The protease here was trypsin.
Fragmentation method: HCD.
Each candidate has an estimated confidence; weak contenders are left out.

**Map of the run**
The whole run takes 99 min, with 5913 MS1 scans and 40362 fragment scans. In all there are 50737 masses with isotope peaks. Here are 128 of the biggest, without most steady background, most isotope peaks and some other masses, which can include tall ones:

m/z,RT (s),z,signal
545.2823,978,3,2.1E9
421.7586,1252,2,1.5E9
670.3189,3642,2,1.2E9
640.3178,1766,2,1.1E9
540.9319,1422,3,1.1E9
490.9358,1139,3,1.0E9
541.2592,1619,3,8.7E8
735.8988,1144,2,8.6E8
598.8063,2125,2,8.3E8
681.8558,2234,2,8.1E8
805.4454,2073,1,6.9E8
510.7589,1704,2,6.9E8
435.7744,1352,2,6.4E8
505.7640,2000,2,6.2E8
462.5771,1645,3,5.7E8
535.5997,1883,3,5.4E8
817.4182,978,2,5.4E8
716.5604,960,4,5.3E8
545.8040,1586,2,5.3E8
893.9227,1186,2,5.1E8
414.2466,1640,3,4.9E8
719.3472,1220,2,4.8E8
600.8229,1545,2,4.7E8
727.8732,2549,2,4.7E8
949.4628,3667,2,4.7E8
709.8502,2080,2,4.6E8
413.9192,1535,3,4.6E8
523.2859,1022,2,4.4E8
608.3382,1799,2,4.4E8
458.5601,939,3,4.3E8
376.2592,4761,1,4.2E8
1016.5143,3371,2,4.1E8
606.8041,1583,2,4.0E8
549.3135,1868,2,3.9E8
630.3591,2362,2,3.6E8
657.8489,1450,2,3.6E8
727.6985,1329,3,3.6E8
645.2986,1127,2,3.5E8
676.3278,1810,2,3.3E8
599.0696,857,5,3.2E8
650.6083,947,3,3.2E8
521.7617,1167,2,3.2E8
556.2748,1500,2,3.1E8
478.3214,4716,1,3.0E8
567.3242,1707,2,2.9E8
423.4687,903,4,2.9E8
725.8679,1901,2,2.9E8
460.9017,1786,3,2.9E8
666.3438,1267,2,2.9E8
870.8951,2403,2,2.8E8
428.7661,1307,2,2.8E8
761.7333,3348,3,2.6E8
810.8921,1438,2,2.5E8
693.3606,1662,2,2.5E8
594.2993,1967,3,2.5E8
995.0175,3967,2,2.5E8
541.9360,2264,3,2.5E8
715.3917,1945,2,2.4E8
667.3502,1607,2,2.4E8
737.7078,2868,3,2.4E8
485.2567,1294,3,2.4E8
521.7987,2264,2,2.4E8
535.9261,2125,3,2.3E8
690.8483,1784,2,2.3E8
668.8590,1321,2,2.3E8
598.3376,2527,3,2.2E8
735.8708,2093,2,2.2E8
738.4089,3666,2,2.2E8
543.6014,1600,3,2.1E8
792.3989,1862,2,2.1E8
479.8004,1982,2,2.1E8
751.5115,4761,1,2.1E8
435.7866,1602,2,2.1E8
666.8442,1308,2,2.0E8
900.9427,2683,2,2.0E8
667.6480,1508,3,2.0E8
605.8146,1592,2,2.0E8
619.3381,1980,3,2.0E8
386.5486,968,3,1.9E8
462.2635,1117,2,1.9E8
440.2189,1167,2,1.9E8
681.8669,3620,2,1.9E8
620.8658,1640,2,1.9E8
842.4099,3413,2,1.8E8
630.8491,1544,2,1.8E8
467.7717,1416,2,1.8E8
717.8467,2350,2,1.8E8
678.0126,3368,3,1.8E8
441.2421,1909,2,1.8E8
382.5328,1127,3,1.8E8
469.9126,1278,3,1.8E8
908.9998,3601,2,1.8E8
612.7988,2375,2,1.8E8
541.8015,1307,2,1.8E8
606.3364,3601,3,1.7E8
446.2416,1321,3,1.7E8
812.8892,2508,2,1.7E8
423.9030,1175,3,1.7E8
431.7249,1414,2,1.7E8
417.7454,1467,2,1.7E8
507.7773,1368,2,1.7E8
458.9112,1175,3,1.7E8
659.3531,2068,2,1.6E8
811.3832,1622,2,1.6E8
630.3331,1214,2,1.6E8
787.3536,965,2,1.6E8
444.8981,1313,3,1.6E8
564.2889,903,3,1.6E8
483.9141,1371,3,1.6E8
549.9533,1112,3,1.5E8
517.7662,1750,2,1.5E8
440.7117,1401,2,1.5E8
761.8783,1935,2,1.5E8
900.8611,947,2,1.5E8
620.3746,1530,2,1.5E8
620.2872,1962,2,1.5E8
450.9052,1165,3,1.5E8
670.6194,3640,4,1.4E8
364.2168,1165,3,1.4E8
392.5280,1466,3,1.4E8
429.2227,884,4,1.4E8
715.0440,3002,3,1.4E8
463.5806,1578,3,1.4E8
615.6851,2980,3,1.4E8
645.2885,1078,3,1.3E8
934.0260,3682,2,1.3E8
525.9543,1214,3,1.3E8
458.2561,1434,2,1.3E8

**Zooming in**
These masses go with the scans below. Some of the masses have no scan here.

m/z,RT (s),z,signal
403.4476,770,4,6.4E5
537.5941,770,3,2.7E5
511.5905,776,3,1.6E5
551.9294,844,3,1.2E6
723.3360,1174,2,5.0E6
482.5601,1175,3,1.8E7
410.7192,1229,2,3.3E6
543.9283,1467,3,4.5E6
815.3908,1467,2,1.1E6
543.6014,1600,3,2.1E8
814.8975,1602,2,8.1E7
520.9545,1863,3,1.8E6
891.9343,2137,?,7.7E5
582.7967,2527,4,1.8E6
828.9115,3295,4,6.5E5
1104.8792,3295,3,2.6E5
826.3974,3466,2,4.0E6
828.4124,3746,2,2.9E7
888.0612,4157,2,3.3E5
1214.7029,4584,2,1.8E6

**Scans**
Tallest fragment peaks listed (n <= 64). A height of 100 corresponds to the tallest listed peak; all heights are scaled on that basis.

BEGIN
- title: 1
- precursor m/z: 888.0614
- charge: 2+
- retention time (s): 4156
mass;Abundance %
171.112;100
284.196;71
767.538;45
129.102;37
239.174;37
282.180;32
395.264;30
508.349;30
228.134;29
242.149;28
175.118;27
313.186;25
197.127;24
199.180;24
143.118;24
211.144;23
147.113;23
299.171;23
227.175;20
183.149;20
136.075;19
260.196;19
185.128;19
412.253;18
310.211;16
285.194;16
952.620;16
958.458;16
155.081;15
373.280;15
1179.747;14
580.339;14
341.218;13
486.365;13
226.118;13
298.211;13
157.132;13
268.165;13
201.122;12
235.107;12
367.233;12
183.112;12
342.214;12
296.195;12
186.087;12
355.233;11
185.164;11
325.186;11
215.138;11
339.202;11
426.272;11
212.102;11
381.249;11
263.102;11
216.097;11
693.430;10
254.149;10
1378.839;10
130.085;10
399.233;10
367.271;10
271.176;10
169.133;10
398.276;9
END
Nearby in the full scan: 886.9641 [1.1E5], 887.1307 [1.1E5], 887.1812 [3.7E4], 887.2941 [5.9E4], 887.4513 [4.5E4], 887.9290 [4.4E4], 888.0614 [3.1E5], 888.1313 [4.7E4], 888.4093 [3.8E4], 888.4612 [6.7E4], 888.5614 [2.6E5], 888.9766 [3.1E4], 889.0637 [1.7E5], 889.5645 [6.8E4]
Likeliest peptide: VALLGAAGGIGQPLALLIK (prob. 0.99)
Peak identities:
y1	147.113
y2	260.196
y3	373.280
y4	486.365
y7	767.538
y9	952.620
y12	1179.747
y15	1378.839
b2	171.112
b3	284.196
y1-H2O	129.102
y1-NH3	130.085
a2	143.118
int AGG	186.087
int GGI	228.134
int LGA	242.149
int PLA	282.180
int ALL	298.211
int IGQ	299.171
int LGAA	313.186
int QPL	339.202
int ALLG	355.233
int PLAL	395.264
int PLALL	508.349

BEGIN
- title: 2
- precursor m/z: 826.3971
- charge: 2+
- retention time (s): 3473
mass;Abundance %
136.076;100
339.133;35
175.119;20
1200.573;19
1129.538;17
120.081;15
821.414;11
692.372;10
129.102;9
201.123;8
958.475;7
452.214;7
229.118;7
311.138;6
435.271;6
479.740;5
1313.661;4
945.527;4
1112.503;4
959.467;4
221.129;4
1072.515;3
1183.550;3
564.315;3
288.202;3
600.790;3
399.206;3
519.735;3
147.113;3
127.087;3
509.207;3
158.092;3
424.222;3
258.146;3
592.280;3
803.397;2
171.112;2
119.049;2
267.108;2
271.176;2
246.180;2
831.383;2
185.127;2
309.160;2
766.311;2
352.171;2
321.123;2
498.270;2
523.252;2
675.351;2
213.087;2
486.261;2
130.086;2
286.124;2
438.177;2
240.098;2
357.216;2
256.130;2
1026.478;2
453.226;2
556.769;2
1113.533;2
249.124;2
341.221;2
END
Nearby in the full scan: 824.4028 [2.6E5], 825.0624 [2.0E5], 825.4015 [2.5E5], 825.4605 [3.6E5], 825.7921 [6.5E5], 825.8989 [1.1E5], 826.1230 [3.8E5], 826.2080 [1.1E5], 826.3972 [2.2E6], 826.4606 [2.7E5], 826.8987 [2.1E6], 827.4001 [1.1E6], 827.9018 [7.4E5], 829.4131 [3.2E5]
Likeliest peptide: (+27.99)-FYLAGNHEQEFLR (prob. 0.85)
Peak identities:
y1	175.119
y2	288.202
y3	435.271
y4	564.315
y5	692.372
y6	821.414
y7	958.475
y7 2+	479.740
y8	1072.515
y9	1129.538
y10	1200.573
y10 2+	600.790
y11	1313.661
b2	339.133
b3	452.214
b4	523.252
b7	831.383
y1-NH3	158.092
y2-NH3	271.176
y5-NH3	675.351
y6-H2O	803.397
y9-NH3	1112.503
y10-NH3	1183.550
y10-NH3 2+	592.280
b2-H2O	321.123
a2	311.138
a3	424.222
int LA	185.127
int HE	267.108
int NHEQ	509.207
immonium F	120.081
immonium Y	136.076

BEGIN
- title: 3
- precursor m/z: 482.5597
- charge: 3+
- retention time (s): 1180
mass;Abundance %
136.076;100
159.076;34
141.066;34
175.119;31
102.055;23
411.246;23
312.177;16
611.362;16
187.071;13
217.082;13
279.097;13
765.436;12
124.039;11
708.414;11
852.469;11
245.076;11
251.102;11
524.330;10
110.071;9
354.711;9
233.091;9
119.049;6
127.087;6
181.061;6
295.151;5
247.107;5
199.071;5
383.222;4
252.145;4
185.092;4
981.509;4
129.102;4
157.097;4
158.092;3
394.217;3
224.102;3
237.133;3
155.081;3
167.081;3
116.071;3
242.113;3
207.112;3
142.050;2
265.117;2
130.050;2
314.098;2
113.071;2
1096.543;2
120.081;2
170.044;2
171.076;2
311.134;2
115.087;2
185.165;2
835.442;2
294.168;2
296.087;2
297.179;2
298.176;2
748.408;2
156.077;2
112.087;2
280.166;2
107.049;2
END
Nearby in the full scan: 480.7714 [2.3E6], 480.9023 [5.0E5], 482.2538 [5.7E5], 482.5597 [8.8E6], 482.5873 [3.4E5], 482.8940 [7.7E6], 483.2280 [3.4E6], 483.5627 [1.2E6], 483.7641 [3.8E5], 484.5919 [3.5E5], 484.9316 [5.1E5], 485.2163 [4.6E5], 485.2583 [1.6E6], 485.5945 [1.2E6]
Likeliest peptide: GEYDESGPSIVHR (prob. 0.99)
Peak identities:
y1	175.119
y2	312.177
y3	411.246
y4	524.330
y5	611.362
y6	708.414
y6 2+	354.711
y7	765.436
y7 2+	383.222
y8	852.469
y9	981.509
y10	1096.543
b2	187.071
y1-NH3	158.092
y2-H2O	294.168
y2-NH3	295.151
y3-NH3	394.217
y5-H2O 2+	297.179
y7-NH3	748.408
y8-NH3	835.442
a2	159.076
int GP-CO	127.087
int GP	155.081
int PS-CO	157.097
int PS-H2O	167.081
int PS	185.092
int ES-H2O	199.071
int ES	217.082
int SGP-H2O	224.102
int VH	237.133
int SGP	242.113
int DE	245.076
int YD-CO	251.102
int YD	279.097
int PSI-H2O	280.166
int PSI	298.176
immonium E	102.055
immonium H	110.071
immonium R-NH3	112.087
immonium Y	136.076

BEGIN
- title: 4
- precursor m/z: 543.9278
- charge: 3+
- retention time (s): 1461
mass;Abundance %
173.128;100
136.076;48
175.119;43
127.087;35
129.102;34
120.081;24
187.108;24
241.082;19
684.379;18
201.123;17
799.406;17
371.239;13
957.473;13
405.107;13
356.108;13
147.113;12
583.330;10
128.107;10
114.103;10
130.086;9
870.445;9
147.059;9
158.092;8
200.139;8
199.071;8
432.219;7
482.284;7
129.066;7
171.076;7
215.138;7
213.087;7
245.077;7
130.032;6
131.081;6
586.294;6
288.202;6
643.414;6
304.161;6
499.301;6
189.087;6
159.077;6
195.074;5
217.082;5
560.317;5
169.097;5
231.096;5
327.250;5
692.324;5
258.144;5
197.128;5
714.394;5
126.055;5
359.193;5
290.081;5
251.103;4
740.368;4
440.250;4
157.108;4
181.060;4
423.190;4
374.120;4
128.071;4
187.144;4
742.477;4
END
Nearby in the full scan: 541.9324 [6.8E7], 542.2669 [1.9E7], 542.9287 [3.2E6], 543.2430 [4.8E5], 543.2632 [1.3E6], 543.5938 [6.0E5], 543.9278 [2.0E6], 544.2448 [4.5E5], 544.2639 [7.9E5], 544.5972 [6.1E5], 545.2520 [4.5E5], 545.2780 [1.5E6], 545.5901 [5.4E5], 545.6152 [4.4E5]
Likeliest peptide: SIEEDVSAN(+0.98)TTGHLR (prob. 0.99)
Peak identities:
y1	175.119
y2	288.202
y4	482.284
y5	583.330
y6	684.379
y7	799.406
y8	870.445
y9	957.473
y11 2+	586.294
b2	201.123
y1-H2O	157.108
y1-NH3	158.092
a2	173.128
int VSA	258.144
int EED-H2O	356.108
int EED	374.120

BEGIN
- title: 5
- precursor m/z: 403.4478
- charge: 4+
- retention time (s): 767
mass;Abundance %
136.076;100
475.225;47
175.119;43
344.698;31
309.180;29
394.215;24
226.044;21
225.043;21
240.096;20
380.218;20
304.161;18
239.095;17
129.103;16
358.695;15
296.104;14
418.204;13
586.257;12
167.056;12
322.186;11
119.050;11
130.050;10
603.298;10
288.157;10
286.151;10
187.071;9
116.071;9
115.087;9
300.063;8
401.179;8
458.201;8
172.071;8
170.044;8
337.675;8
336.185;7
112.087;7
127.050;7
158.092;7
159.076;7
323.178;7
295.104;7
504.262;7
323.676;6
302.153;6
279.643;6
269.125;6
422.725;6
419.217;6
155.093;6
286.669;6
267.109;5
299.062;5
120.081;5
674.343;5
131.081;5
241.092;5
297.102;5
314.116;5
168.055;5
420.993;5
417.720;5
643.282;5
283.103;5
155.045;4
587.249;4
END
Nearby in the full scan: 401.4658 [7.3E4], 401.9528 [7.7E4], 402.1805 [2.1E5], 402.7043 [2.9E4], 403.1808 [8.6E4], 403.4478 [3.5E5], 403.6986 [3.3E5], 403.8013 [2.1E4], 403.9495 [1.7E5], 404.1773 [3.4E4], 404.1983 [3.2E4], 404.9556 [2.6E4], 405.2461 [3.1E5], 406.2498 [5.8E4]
Likeliest peptide: HKEHIAAYGEGNER (prob. 0.98)
Peak identities:
y1	175.119
y2	304.161
y3	418.204
y4	475.225
b5 2+	323.178
b6 2+	358.695
b7 2+	394.215
b9 2+	504.262
y1-NH3	158.092
y2-H2O	286.151
y3-NH3	401.179
y4-NH3	458.201
y5-H2O	586.257
y5-NH3	587.249
y6-H2O	643.282
int GE-CO	159.076
int GN	172.071
int GE	187.071
int EH	267.109
int HIA	322.186
immonium R-NH3	112.087
immonium Y	136.076

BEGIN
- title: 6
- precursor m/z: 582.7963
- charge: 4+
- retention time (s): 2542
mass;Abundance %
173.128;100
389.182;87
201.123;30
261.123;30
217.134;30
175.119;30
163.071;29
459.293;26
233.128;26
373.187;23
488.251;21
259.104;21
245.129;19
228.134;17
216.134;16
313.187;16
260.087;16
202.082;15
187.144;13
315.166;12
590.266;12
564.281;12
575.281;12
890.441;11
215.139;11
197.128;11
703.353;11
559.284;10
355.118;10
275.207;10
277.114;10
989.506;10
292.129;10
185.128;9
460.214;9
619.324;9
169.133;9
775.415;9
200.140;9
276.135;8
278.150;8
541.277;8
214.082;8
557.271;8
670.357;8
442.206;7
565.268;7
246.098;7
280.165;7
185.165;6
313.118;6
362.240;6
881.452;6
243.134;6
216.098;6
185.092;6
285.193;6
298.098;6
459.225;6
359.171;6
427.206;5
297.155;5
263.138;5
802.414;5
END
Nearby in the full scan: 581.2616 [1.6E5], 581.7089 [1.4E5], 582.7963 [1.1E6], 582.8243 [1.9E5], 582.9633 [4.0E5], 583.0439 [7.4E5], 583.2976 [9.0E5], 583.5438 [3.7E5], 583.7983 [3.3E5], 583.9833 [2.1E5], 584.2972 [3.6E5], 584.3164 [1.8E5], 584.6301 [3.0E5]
Likeliest peptide: VPFQSLEALGC(+57.02)HVDGVC(+57.02)PSKK (prob. 0.90)
Peak identities:
y2	275.207
y3	362.240
y4	459.293
y5	619.324
y7	775.415
y8	890.441
y9	989.506
b2	197.128
b5	559.284
b5-H2O	541.277
a2	169.133

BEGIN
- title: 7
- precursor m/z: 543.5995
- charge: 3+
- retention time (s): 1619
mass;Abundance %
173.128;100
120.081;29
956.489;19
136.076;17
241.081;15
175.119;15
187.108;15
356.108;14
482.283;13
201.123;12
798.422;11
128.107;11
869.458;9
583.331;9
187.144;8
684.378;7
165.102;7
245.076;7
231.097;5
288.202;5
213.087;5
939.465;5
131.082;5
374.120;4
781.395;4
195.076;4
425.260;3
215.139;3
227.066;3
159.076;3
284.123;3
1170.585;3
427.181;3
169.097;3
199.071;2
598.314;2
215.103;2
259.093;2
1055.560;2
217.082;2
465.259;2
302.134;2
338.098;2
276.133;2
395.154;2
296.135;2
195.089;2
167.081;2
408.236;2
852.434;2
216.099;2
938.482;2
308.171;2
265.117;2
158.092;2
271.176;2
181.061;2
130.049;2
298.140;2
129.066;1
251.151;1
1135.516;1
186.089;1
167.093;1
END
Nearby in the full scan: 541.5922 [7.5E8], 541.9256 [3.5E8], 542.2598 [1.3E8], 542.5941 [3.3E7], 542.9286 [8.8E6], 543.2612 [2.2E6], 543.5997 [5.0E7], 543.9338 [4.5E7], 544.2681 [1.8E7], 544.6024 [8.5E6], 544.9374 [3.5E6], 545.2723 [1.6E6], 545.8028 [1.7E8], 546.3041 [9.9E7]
Compared with scan 4, this peptide measures about 0.98 Da lighter. The peaks in common include that scan's b2, y1, y2, y4, y5 and y6. Moved by the same mass: scan 4's y7 to 798.422, y8 to 869.458, y9 to 956.489.
Likeliest peptide: SIEEDVSANTTGHLR (prob. 0.99)
Peak identities:
y1	175.119
y2	288.202
y3	425.260
y4	482.283
y5	583.331
y6	684.378
y7	798.422
y8	869.458
y9	956.489
y10	1055.560
y11	1170.585
b2	201.123
y1-NH3	158.092
y2-NH3	271.176
y3-NH3	408.236
y4-NH3	465.259
y7-NH3	781.395
y8-NH3	852.434
y9-H2O	938.482
y9-NH3	939.465
a2	173.128
int SA-CO	131.082
int SA	159.076
int GH-CO	167.093
int VS-H2O	169.097
int AN	186.089
int VS	187.108
int GH	195.089
int DV	215.103
int NT	216.099
int ED-CO	217.082
int ED-H2O	227.066
int EE-CO	231.097
int EE-H2O	241.081
int ED	245.076
int HL	251.151
int EE	259.093
int DVS-H2O	284.123
int TGH	296.135
int DVS	302.134
int GHL	308.171
int EED-H2O	356.108
int EED	374.120

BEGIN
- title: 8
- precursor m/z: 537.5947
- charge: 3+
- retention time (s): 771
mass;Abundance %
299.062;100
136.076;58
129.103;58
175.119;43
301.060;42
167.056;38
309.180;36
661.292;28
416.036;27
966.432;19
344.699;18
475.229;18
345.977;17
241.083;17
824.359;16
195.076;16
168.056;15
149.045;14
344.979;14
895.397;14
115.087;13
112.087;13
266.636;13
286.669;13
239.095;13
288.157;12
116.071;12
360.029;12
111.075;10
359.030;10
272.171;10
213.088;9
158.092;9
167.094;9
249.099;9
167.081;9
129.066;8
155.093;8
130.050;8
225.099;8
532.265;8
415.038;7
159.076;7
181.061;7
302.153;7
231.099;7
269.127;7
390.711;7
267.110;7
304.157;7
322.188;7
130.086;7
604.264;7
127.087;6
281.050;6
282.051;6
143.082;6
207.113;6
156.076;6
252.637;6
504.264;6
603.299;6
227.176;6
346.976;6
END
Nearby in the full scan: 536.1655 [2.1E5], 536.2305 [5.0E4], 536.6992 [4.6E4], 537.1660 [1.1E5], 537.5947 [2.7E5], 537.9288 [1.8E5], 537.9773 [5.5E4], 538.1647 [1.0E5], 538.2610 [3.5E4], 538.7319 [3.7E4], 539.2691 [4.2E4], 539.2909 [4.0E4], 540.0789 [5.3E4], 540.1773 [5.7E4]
Same neutral mass as scan 5, at another charge and at about the same time. Shared peaks include that scan's b9 2+, y1, y2 and y4.
Likeliest peptide: HKEHIAAYGEGNER (prob. 0.98)
Peak identities:
y1	175.119
y2	304.157
y4	475.229
y5	604.264
y6	661.292
y7	824.359
y8	895.397
y9	966.432
b4	532.265
b4 2+	266.636
b9 2+	504.264
y1-NH3	158.092
int HIA	322.188
immonium R-NH3	112.087
immonium Y	136.076

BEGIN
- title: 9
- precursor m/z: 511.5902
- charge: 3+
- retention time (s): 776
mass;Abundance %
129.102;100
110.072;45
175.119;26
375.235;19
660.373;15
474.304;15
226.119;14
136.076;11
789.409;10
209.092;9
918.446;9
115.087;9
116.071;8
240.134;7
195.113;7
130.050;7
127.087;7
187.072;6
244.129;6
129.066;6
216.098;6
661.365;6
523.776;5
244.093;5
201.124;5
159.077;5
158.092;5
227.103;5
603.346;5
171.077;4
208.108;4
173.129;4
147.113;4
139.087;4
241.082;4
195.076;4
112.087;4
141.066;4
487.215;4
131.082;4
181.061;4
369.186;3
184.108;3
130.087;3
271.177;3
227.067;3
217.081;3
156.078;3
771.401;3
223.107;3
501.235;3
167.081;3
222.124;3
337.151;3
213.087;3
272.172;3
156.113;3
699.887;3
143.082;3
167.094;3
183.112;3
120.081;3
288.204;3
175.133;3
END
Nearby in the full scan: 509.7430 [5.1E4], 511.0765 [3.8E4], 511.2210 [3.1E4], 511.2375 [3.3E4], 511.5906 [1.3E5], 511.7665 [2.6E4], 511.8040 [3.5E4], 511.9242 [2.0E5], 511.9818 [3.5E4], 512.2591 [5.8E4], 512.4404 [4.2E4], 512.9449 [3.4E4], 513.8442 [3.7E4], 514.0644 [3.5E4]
Likeliest peptide: DKNEKEEGEVSIR (prob. 0.98)
Peak identities:
y1	175.119
y2	288.204
y3	375.235
y4	474.304
y5	603.346
y6	660.373
y7	789.409
y8	918.446
y9 2+	523.776
b2	244.129
b4	487.215
y1-NH3	158.092
y2-NH3	271.177
y7-H2O	771.401
b2-H2O	226.119
b2-NH3	227.103
b3-NH3 2+	171.077
immonium R-NH3	112.087

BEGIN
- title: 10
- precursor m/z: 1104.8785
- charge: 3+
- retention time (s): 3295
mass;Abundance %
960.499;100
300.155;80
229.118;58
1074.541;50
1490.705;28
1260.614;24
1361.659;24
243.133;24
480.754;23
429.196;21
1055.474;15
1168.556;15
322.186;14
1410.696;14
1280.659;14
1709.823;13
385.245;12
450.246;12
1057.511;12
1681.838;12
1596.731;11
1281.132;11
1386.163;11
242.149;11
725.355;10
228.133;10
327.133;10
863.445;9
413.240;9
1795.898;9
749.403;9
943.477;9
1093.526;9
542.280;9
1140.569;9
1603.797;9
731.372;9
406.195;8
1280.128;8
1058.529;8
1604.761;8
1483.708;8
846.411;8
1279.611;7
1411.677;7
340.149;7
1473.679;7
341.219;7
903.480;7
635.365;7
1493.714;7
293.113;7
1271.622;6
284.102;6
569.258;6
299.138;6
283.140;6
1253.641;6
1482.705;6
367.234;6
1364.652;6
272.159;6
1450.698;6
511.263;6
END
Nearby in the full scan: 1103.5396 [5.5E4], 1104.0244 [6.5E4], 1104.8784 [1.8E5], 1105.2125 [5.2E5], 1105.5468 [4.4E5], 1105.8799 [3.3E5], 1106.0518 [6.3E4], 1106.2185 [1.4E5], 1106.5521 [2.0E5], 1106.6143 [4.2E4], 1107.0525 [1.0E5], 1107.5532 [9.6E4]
Likeliest peptide: LDALEPDNRIESEGGLIETWNPNNK(+57.02)QFR (prob. 0.90)
Peak identities:
y2	322.186
y3	450.246
y4	635.365
y5	749.403
y6	863.445
y7	960.499
y7 2+	480.754
y8	1074.541
y9	1260.614
y10	1361.659
y11	1490.705
y12	1603.797
y21 2+	1280.128
y23 2+	1386.163
y24 2+	1450.698
b2	229.118
b3	300.155
b4	413.240
b5	542.280
b13	1482.705
b15	1596.731
b16	1709.823
y6-NH3	846.411
y7-NH3	943.477
y8-NH3	1057.511
y11-NH3	1473.679
y21-NH3 2+	1271.622
b21-NH3 2+	1168.556
a3	272.159
a4	385.245
a16	1681.838
int GGL	228.133
int LE	243.133
int GGLI	341.219
int DALE	429.196
int PNNK(+57.02)	511.263
int PDNRIE	725.355
b13 isotope	1483.708

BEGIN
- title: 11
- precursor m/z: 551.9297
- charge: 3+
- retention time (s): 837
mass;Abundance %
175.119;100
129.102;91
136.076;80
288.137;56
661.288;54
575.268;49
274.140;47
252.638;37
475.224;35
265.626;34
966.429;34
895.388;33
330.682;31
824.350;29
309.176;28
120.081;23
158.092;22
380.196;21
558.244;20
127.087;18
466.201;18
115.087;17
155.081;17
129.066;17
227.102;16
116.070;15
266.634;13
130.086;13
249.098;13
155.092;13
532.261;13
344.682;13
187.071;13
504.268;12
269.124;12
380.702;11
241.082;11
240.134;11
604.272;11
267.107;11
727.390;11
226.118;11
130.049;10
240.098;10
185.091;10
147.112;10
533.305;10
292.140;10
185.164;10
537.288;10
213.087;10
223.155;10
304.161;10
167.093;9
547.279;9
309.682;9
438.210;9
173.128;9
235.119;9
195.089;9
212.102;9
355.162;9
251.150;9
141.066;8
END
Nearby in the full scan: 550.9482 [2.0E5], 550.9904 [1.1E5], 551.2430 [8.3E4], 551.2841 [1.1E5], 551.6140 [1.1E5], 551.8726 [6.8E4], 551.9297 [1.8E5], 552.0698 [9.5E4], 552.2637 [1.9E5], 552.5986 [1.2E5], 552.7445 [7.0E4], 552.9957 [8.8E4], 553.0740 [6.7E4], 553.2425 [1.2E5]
Likeliest peptide: (+43.01)-HKEHIAAYGEGNER (prob. 0.50) or HK(+43.01)EHIAAYGEGNER (prob. 0.40)
The fragments leave the site open.
Peak identities for the leading candidate:
y1	175.119
y2	304.161
y4	475.224
y5	604.272
y6	661.288
y7	824.350
y8	895.388
y9	966.429
b3	438.210
b4	575.268
b4 2+	288.137
b5 2+	344.682
b6 2+	380.196
y1-NH3	158.092
b2-NH3	292.140
b4-NH3	558.244
int GE	187.071
int HI-CO	223.155
int EH-H2O	249.098
int HI	251.150
int EH	267.107
immonium Y	136.076

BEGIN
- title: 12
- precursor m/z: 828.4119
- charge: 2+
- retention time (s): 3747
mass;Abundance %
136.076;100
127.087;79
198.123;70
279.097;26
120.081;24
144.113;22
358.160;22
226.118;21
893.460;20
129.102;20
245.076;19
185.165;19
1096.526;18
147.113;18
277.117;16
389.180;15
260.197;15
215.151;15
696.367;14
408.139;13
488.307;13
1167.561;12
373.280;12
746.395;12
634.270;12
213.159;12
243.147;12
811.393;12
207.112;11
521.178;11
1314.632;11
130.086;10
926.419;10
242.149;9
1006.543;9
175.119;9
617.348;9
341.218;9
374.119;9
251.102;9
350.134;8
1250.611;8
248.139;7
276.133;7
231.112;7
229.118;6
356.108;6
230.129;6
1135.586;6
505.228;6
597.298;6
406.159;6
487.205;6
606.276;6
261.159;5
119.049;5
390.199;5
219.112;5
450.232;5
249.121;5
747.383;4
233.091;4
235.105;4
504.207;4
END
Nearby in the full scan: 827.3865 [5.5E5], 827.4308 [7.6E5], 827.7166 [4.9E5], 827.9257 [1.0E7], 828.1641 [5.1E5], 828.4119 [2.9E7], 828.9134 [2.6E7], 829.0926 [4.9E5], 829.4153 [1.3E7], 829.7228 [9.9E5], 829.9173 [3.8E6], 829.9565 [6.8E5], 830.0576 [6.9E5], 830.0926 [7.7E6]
Likeliest peptide: K(+43.01)AYDELFEEDLLK (prob. 0.85) or (+43.01)-KAYDELFEEDLLK (prob. 0.05)
The fragments leave the site open.
Peak identities for the leading candidate:
y1	147.113
y2	260.197
y3	373.280
y4	488.307
y5	617.348
y6	746.395
y7	893.460
y8	1006.543
y9	1135.586
y10	1250.611
b2	243.147
y1-H2O	129.102
y1-NH3	130.086
b2-NH3	226.118
b3-NH3	389.180
b4-NH3	504.207
a1	144.113
a2	215.151
int AYD	350.134
int EED-H2O	356.108
int DEL	358.160
int EED	374.119
int ELF	390.199
int FEE	406.159
int YDE	408.139
int EEDL	487.205
int DELF	505.228
immonium F	120.081
immonium Y	136.076

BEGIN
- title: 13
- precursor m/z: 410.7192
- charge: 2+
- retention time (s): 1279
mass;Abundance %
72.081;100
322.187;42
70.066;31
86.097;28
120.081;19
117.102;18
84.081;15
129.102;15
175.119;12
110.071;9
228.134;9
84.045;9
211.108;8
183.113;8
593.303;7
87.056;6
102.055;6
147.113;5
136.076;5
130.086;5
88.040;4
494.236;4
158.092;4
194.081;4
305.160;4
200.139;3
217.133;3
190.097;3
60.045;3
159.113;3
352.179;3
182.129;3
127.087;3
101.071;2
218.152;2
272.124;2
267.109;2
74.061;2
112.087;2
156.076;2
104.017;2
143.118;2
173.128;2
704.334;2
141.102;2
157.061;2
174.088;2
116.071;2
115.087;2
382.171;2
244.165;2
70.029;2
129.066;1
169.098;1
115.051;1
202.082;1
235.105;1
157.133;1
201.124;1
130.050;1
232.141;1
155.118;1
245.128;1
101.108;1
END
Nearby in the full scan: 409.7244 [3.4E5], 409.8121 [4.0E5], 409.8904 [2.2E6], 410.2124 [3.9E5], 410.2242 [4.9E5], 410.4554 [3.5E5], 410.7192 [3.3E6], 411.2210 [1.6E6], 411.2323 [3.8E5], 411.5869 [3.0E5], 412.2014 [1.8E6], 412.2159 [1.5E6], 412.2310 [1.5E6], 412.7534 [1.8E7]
Likeliest peptide: VQVGDFR (prob. 0.85)
Peak identities:
y1	175.119
y2	322.187
y4	494.236
y5	593.303
b2	228.134
y1-NH3	158.092
y2-NH3	305.160
y6-NH3	704.334
y6-H2O 2+	352.179
b2-NH3	211.108
a2	200.139
int VGD	272.124
immonium V	72.081
immonium Q-NH3	84.045
immonium D	88.040
immonium Q	101.071
immonium R-NH3	112.087
immonium F	120.081

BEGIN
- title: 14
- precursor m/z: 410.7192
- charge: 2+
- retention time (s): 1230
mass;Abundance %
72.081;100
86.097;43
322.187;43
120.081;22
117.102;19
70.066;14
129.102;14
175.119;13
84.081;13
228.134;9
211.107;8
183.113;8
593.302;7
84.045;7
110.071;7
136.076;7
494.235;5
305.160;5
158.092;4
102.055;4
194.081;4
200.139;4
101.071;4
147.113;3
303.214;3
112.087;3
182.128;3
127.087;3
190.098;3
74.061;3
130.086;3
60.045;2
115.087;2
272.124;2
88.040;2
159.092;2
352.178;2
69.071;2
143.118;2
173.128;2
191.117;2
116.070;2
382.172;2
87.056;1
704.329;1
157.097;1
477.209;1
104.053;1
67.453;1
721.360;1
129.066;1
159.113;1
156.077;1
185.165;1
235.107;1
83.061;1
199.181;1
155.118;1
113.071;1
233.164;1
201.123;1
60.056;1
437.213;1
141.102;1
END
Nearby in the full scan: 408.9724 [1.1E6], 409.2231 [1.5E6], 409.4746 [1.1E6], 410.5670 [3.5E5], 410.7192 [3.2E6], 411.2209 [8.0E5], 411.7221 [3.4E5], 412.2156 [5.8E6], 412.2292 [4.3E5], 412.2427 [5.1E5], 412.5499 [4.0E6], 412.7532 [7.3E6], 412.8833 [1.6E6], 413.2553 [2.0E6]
The same precursor as scan 13. The peaks in common include scan 13's b2, y1, y2, y4 and y5.
Likeliest peptide: VQVGDFR (prob. 0.99)
Peak identities:
y1	175.119
y2	322.187
y3	437.213
y4	494.235
y5	593.302
y6	721.360
b2	228.134
y1-NH3	158.092
y2-NH3	305.160
y4-NH3	477.209
y6-NH3	704.329
y6-H2O 2+	352.178
b2-NH3	211.107
a2	200.139
int VG-CO	129.102
int VG	157.097
int VGD	272.124
immonium V	72.081
immonium Q-NH3	84.045
immonium D	88.040
immonium Q	101.071
immonium R-NH3	112.087
immonium F	120.081

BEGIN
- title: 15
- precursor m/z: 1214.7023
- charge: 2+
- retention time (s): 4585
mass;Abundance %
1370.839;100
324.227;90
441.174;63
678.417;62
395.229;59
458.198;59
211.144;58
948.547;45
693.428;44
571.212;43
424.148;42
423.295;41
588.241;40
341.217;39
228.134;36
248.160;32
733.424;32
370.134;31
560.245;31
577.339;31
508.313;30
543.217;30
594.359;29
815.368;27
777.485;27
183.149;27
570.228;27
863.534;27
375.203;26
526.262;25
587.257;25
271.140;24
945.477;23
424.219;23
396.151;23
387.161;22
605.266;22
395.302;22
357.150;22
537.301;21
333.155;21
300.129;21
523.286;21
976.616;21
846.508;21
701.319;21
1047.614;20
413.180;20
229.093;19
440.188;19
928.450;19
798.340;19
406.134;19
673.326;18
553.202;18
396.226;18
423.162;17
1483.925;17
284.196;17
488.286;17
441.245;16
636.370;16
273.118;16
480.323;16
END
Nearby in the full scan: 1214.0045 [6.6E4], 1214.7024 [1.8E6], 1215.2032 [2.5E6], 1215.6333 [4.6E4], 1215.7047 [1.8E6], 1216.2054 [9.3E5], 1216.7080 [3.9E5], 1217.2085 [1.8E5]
Likeliest peptide: TGNNAFINLIPLLVGNVGLIFTK (prob. 0.50) or TGNNAFLNLIPLLVGNVGLIFTK (prob. 0.50)
The sequence fits with Ile and with Leu.
Peak identities for the leading candidate:
y2	248.160
y3	395.229
y4	508.313
y6	678.417
y7	777.485
y9	948.547
y10	1047.614
y13	1370.839
y14	1483.925
b3	273.118
b4	387.161
b5	458.198
b6	605.266
b9	945.477
b4-NH3	370.134
b5-H2O	440.188
b5-NH3	441.174
b6-H2O	587.257
b6-NH3	588.241
b7-NH3	701.319
b8-NH3	815.368
b9-NH3	928.450
int IP-CO	183.149
int IP	211.144
int IN	228.134
int NN	229.093
int VGN	271.140
int GLI	284.196
int NNA	300.129
int LIP	324.227
int NAF	333.155
int INL	341.217
int GNNA	357.150
int FIN	375.203
int PLLV	423.295
int FINL	488.286
int PLLVGN	594.359

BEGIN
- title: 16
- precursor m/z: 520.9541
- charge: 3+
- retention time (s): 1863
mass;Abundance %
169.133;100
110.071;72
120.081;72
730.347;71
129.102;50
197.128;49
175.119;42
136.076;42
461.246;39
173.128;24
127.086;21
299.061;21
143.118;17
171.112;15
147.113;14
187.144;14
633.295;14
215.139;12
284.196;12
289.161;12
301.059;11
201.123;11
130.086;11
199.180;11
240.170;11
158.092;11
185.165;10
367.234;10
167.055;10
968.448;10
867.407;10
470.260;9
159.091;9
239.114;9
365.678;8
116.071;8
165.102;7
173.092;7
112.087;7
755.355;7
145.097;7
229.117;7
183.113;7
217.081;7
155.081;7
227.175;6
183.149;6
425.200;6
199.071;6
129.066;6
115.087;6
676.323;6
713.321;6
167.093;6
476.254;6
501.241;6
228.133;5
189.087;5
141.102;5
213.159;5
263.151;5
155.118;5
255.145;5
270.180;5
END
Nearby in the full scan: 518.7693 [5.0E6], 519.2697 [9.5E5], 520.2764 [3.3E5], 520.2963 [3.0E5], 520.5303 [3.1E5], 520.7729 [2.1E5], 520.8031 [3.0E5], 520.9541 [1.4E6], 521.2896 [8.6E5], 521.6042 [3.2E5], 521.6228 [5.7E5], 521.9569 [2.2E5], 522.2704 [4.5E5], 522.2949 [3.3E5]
Likeliest peptide: PVIGILTHPGDGATGR (prob. 0.99)
Peak identities:
y1	175.119
y5	461.246
y7	633.295
y8	730.347
y8 2+	365.678
y9	867.407
y10	968.448
b2	197.128
b4	367.234
y1-NH3	158.092
y8-NH3	713.321
y9-H2O 2+	425.200
a2	169.133
int PG-CO	127.086
int GA	129.066
int IG-CO	143.118
int AT-CO	145.097
int PG	155.081
int IG	171.112
int AT	173.092
int VI-CO	185.165
int LT-CO	187.144
int IL-CO	199.180
int VI	213.159
int LT	215.139
int IL	227.175
int TH	239.114
int VIG	270.180
int IGI	284.196
immonium H	110.071
immonium R-NH3	112.087

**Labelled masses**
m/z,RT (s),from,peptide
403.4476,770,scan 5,HKEHIAAYGEGNER
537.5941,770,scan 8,HKEHIAAYGEGNER
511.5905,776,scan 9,DKNEKEEGEVSIR
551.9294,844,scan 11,(+43.01)-HKEHIAAYGEGNER (site uncertain)
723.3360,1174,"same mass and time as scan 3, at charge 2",GEYDESGPSIVHR
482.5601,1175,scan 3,GEYDESGPSIVHR
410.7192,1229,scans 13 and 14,VQVGDFR
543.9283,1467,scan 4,SIEEDVSAN(+0.98)TTGHLR
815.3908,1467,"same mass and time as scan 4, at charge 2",SIEEDVSAN(+0.98)TTGHLR
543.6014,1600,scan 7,SIEEDVSANTTGHLR
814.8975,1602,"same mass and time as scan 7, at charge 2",SIEEDVSANTTGHLR
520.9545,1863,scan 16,PVIGILTHPGDGATGR
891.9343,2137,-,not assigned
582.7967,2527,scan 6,VPFQSLEALGC(+57.02)HVDGVC(+57.02)PSKK
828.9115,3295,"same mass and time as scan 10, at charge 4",LDALEPDNRIESEGGLIETWNPNNK(+57.02)QFR
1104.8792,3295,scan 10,LDALEPDNRIESEGGLIETWNPNNK(+57.02)QFR
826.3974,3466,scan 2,(+27.99)-FYLAGNHEQEFLR
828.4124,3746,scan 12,K(+43.01)AYDELFEEDLLK (site uncertain)
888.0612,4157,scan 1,VALLGAAGGIGQPLALLIK
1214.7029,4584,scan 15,TGNNAFINLIPLLVGNVGLIFTK (I or L uncertain)